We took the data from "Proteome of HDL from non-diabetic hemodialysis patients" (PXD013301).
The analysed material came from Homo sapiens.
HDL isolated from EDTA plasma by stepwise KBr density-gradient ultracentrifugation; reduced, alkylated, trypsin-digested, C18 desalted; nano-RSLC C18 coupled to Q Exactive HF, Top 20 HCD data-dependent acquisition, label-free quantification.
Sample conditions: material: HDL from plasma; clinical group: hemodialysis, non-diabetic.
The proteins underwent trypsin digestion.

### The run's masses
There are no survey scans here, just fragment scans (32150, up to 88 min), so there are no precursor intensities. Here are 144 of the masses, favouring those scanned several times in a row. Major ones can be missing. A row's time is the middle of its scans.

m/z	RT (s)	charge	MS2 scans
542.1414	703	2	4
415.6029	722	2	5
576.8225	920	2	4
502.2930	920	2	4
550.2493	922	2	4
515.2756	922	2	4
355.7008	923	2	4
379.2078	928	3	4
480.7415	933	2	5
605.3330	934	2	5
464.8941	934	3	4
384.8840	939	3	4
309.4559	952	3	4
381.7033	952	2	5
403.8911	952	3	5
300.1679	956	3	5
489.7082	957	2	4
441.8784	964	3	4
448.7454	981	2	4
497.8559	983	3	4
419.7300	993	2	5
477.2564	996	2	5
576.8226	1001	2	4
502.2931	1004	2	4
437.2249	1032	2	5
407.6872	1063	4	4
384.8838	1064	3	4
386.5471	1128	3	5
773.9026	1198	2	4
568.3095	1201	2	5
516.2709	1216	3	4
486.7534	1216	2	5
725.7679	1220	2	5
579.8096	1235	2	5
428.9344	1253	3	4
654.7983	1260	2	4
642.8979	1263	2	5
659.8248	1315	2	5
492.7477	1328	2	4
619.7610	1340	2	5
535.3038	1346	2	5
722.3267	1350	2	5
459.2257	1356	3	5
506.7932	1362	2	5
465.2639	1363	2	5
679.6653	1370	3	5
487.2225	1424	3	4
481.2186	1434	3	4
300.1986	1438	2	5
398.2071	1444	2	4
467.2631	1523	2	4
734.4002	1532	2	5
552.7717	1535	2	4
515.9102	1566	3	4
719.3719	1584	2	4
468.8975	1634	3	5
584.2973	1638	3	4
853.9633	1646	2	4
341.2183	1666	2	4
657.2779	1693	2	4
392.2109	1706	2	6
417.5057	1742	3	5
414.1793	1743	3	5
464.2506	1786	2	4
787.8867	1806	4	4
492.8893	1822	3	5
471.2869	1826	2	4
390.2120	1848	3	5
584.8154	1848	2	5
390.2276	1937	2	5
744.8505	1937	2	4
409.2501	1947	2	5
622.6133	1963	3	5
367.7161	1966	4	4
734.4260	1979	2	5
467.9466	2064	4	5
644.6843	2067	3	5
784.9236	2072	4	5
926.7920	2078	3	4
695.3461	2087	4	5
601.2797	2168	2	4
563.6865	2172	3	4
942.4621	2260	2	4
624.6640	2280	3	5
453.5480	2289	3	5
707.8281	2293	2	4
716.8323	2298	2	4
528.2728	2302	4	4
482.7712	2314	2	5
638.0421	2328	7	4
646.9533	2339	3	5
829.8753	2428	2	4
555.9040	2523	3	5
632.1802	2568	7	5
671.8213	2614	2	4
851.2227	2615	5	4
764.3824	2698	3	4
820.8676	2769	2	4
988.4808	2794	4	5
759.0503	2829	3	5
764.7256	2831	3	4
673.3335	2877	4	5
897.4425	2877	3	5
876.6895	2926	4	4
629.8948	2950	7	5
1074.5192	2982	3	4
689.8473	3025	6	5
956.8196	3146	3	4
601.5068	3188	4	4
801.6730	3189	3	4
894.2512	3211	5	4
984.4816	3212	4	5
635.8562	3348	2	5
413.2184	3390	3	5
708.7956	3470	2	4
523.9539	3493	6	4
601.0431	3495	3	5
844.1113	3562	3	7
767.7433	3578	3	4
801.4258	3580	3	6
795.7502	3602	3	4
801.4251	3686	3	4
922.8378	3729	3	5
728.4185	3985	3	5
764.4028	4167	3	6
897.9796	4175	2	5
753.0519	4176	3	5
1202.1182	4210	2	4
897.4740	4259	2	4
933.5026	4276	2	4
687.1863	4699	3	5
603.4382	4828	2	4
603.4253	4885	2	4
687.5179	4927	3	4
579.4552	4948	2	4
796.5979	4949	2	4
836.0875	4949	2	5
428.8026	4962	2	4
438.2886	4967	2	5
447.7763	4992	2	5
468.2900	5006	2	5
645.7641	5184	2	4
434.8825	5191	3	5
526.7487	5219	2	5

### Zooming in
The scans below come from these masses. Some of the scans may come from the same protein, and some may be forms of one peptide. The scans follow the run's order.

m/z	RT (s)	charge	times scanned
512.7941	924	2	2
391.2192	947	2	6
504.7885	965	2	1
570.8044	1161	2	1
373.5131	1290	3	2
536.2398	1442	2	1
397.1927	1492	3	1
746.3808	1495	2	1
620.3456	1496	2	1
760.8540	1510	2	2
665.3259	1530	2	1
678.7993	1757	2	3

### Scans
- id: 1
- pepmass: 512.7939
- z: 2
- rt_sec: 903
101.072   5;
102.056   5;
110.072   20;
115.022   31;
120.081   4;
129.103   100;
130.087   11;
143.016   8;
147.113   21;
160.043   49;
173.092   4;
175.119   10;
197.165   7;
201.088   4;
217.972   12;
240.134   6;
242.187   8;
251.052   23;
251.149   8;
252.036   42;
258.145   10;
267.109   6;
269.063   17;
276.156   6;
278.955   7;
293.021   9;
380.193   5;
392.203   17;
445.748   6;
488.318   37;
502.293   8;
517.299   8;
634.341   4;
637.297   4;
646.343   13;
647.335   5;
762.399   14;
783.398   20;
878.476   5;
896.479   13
Best match: KLHELQEK (near certain)
What each peak is: y1-H2O (129.103) | y1 (147.113) | y6 (783.398) | H immonium (110.072) | y6++ (392.203) | y5 (646.343) | y7 (896.479) | y1-NH3 (130.087) | y2-H2O (258.145) | y4 (517.299) | b2 (242.187) | y2 (276.156) | b7 (878.476) | E immonium (102.056) | internal LHE (380.193) | Q immonium (101.072)

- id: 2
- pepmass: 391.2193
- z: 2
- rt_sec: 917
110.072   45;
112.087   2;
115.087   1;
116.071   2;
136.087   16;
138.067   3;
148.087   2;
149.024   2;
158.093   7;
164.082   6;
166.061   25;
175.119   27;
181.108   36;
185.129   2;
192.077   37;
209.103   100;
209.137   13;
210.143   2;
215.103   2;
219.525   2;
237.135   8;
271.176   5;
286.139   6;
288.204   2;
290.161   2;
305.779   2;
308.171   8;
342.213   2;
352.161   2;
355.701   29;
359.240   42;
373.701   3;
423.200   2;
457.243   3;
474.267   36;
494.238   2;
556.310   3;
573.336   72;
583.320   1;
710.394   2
Best match: AHVDALR (near certain)
What each peak is: b2 (209.103) | y5 (573.336) | H immonium (110.072) | y3 (359.240) | y4 (474.267) | a2 (181.108) | y6++ (355.701) | y1 (175.119) | b3 (308.171) | internal HV (237.135) | y1-NH3 (158.093) | internal VDA (286.139) | y2-NH3 (271.176) | y5-NH3 (556.310) | y4-NH3 (457.243) | y3-NH3 (342.213) | b4 (423.200) | internal VD (215.103) | internal AL (185.129) | R-NH3 immonium (112.087) | b5 (494.238) | internal HVD (352.161) | b3-H2O (290.161) | y2 (288.204) | y6 (710.394)

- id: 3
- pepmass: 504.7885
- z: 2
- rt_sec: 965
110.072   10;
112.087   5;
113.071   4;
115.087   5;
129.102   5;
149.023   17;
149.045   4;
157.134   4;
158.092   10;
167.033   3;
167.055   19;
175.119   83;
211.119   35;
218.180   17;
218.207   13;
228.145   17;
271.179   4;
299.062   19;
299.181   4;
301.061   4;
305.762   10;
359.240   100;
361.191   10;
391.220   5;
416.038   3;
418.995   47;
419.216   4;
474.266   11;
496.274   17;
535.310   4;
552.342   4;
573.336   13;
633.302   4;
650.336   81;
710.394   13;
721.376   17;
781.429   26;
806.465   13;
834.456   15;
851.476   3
Compared with scan 2, the neutral mass is about 227.14 Da heavier. Recurring here: scan 2's y1, y3, y4, y5 and y6. Shifted by that mass: that scan's b3 to 535.310 (b5 here), b4 to 650.336 (b6 here), b5 to 721.376 (b7 here).
Best match: ARAHVDALR (near certain)
What each peak is: y3 (359.240) | y1 (175.119) | b6 (650.336) | b2-NH3 (211.119) | y7 (781.429) | b2 (228.145) | b7 (721.376) | precursor-NH3++ (496.274) | b8 (834.456) | y5 (573.336) | y6 (710.394) | a8 (806.465) | y4 (474.266) | y1-NH3 (158.092) | H immonium (110.072) | b7++ (361.191) | y7++ (391.220) | R-NH3 immonium (112.087) | b4-NH3 (419.216) | y2-NH3 (271.179) | b5 (535.310) | b6-NH3 (633.302) | b3 (299.181)

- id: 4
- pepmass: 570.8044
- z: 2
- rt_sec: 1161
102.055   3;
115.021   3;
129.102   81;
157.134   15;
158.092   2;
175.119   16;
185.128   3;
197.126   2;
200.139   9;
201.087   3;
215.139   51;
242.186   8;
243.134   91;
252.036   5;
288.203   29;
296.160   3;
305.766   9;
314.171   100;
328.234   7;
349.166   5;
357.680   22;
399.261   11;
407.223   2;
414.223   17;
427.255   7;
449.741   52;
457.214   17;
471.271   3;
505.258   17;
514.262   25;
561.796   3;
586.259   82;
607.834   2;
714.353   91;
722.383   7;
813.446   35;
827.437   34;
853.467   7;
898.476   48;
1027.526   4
Best match: LEALKEN(-nh3)GGAR (likely)
What each peak is: b3 (314.171) | y7 (714.353) | b2 (243.134) | y6 (586.259) | y9++ (449.741) | a2 (215.139) | y9 (898.476) | y8 (827.437) | y10++ (514.262) | y7++ (357.680) | y5 (457.214) | y8++ (414.223) | y10-H2O++ (505.258) | y1 (175.119) | internal AL-CO (157.134) | a4 (399.261) | internal LK (242.186) | b4 (427.255) | y7-NH3++ (349.166) | y10 (1027.526) | internal AL (185.128) | precursor-H2O++ (561.796) | internal EA (201.087) | E immonium (102.055) | b3-H2O (296.160) | y1-NH3 (158.092)

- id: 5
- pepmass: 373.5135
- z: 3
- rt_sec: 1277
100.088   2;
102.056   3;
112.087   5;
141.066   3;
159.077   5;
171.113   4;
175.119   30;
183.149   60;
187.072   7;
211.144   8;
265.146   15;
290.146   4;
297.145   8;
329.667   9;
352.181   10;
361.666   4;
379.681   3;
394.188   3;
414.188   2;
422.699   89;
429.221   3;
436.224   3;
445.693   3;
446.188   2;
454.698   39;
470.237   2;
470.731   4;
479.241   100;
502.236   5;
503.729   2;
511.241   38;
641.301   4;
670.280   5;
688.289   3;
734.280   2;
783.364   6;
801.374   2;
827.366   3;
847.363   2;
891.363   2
Best match: PLGEEM(ox)RDR (near certain)
What each peak is: y8-CH4SO++ (479.241) | y7-CH4SO++ (422.699) | a2 (183.149) | y7++ (454.698) | y8++ (511.241) | y1 (175.119) | y4-CH4SO++ (265.146) | precursor-CH4SO+++ (352.181) | y5-CH4SO++ (329.667) | y4++ (297.145) | b2 (211.144) | internal GE (187.072) | R-NH3 immonium (112.087) | y8-H2O++ (502.236) | internal GE-CO (159.077) | y5++ (361.666) | y2 (290.146) | internal LG (171.113) | y7-H2O++ (445.693) | E immonium (102.056) | y3-NH3 (429.221) | y7-NH3++ (446.188) | y7-NH3 (891.363)

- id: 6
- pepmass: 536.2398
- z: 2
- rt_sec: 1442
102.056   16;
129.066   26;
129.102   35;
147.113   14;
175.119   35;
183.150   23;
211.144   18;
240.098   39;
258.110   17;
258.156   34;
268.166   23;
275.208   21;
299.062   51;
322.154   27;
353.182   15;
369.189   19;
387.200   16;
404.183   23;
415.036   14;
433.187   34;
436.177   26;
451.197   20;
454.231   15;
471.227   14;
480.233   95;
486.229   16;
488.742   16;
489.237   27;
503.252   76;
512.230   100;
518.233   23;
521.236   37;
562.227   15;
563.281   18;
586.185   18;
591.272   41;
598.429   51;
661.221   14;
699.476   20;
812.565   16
Best match: LSPLGEEM(ox)R and an aluminium ion in place of three protons (+23.958 Da), position not fixed by the fragments (very likely)
What each peak is: y1 (175.119) | y3-H2O (433.187) | y2-CH4SO (258.156) | y2 (322.154) | y7++ (436.177) | y7-CH4SO++ (404.183) | y3 (451.197) | y4-H2O (586.185) | y3-CH4SO (387.200) | E immonium (102.056) | y5 (661.221)

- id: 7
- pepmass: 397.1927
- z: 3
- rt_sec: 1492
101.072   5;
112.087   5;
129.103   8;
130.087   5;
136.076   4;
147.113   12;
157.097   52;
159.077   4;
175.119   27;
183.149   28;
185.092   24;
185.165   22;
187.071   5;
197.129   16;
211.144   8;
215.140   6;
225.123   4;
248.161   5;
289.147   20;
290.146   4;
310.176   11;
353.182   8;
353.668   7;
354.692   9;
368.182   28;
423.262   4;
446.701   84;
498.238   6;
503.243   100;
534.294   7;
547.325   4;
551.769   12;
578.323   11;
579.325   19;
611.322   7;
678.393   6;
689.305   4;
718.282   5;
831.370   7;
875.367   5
Best match: SPLGEEMRDR (near certain)
What each peak is: y8++ (503.243) | y7++ (446.701) | a2 (157.097) | y9+++ (368.182) | internal PL-CO (183.149) | y1 (175.119) | b2 (185.092) | y4++ (289.147) | y9++ (551.769) | internal PL (211.144) | y5++ (353.668) | y7-NH3 (875.367) | R-NH3 immonium (112.087) | internal GE (187.071) | y2 (290.146) | y5-NH3 (689.305) | internal GE-CO (159.077)

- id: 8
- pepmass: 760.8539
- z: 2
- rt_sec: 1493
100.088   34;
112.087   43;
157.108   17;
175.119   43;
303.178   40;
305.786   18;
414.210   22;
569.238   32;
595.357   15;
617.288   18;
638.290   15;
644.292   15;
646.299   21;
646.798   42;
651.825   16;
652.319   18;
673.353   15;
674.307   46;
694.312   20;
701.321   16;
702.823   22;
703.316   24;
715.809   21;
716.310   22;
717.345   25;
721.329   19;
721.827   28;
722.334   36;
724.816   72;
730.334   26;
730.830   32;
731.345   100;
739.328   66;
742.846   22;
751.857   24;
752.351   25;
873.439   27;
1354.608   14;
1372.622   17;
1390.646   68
Best match: VEPLRAELQEGAR + an iron(III) ion in place of three protons (+52.911 Da) (site open) (toss-up)
What each peak is: R-NH3 immonium (112.087) | y1 (175.119) | y3 (303.178) | y8 (873.439) | precursor-NH3++ (752.351) | precursor-H2O++ (751.857) | y4-H2O (414.210) | y1-H2O (157.108) | y6 (673.353) | b11++ (638.290)

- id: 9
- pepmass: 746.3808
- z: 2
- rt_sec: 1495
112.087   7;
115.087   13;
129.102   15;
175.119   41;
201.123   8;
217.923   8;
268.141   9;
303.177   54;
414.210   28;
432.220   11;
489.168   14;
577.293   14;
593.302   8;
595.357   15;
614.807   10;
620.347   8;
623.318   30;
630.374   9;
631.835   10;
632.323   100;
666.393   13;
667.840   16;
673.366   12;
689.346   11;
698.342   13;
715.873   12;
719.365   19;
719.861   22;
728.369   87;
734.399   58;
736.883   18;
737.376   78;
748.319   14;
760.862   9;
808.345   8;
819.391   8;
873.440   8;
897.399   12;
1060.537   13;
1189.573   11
Best match: VEPLRAELQEGAR with an aluminium ion in place of three protons (+23.958 Da) (unlocalised) (very likely)
What each peak is: y11++ (632.323) | precursor-H2O++ (737.376) | y3 (303.177) | y1 (175.119) | y11-H2O++ (623.318) | y4-H2O (414.210) | b5 (595.357) | b6 (666.393) | b9 (1060.537) | y6 (673.366) | y8 (897.399) | b10 (1189.573) | y4 (432.220) | b7 (819.391) | y7-H2O (808.345) | a2 (201.123) | R-NH3 immonium (112.087)

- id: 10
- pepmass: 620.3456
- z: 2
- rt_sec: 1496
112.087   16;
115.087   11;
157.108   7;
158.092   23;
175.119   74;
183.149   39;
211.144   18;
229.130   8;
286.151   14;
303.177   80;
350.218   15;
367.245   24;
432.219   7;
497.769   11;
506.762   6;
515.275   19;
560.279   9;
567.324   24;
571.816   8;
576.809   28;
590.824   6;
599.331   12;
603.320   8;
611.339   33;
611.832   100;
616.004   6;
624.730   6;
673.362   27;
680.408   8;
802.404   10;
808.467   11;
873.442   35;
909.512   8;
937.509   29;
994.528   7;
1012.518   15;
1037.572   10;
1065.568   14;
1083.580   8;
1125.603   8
Compared with scan 9, this peptide measures about 252.07 Da lighter. Shared peaks include that scan's y1, y3, y4 and y6. Shifted by that mass: scan 9's b7 to 567.324 (b5 here), b9 to 808.467 (b7 here), b10 to 937.509 (b8 here).
Best match: PLRAELQEGAR (near certain)
What each peak is: precursor-NH3++ (611.832) | y3 (303.177) | y1 (175.119) | a2 (183.149) | y8 (873.442) | precursor-H2O++ (611.339) | b8 (937.509) | y6 (673.362) | b3 (367.245) | b5 (567.324) | y1-NH3 (158.092) | y9++ (515.275) | b2 (211.144) | R-NH3 immonium (112.087) | b3-NH3 (350.218) | y9-NH3 (1012.518) | b10 (1065.568) | y3-NH3 (286.151) | b7 (808.467) | b9++ (497.769) | a10 (1037.572) | y7 (802.404) | y5 (560.279) | y10++ (571.816) | b6 (680.408) | y2-NH3 (229.130) | a8 (909.512) | y10-NH3 (1125.603) | y1-H2O (157.108) | b9 (994.528) | y4 (432.219) | y9-NH3++ (506.762)

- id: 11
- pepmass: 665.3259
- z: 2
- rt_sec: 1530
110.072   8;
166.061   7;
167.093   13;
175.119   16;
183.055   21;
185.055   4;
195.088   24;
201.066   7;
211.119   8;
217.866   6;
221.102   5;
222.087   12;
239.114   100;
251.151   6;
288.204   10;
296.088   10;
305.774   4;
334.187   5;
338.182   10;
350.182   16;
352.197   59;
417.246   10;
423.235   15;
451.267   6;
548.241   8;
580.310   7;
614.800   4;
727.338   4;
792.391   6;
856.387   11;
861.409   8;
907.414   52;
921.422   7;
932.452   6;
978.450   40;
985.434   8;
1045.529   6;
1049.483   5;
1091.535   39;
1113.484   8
Best match: THLAPYS(fo)DELR (very likely)
What each peak is: b2 (239.114) | b3 (352.197) | y7 (907.414) | y8 (978.450) | y9 (1091.535) | y1 (175.119) | b4 (423.235) | y2 (288.204) | y3 (417.246) | H immonium (110.072) | a2 (211.119) | internal HL (251.151) | b3-H2O (334.187) | b2-H2O (221.102) | y10++ (614.800)

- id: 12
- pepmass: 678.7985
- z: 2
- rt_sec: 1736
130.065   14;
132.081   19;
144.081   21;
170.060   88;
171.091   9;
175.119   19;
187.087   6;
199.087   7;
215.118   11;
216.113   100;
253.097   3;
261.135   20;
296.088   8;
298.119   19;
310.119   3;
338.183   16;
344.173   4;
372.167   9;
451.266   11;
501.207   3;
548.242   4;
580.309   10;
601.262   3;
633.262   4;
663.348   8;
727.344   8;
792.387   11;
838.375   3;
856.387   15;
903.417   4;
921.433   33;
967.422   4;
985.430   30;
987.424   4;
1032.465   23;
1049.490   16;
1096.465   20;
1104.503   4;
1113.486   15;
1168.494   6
Best match: (cam)-WQEEM(ox)ELYR (very likely)
What each peak is: a1 (216.113) | y7-CH4SO (921.433) | y7 (985.430) | y8-NH3 (1096.465) | y1 (175.119) | y8-CH4SO (1049.490) | y2 (338.183) | y8 (1113.486) | y6 (856.387) | y6-CH4SO (792.387) | y3 (451.266) | y4 (580.309) | b2 (372.167) | y5-CH4SO (663.348) | y5 (727.344) | a2 (344.173) | y7-H2O (967.422) | y8-H2O++ (548.242) | b3 (501.207) | y6-H2O (838.375)

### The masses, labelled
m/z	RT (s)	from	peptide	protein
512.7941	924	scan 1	KLHELQEK	APOA1
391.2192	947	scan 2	AHVDALR	APOA1
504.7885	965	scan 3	ARAHVDALR	APOA1
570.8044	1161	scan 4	LEALKEN(-nh3)GGAR (uncertain)	APOA1, if the peptide is right
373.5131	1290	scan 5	PLGEEM(ox)RDR	APOA1
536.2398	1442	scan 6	LSPLGEEM(ox)R + an aluminium ion in place of three protons (+23.958 Da) (site open)	APOA1
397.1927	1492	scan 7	SPLGEEMRDR	APOA1
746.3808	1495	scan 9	VEPLRAELQEGAR, carrying an aluminium ion in place of three protons (+23.958 Da) at an undetermined site	APOA1
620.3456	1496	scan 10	PLRAELQEGAR	APOA1
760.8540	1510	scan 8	VEPLRAELQEGAR with an iron(III) ion in place of three protons (+52.911 Da); the site is not settled (only a guess)	APOA1, if the peptide is right
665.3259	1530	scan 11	THLAPYS(fo)DELR	APOA1
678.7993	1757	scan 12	(cam)-WQEEM(ox)ELYR	APOA1

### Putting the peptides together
- Scans 1, 2, 3, 5, 6, 7, 9, 10, 11 and 12: 10 peptides of Apolipoprotein A-I (APOA1, P02647). These scans cover residues 132-140, 143-155 and 157-195 of its 267 residues. Scans 4 and 8 may belong here too.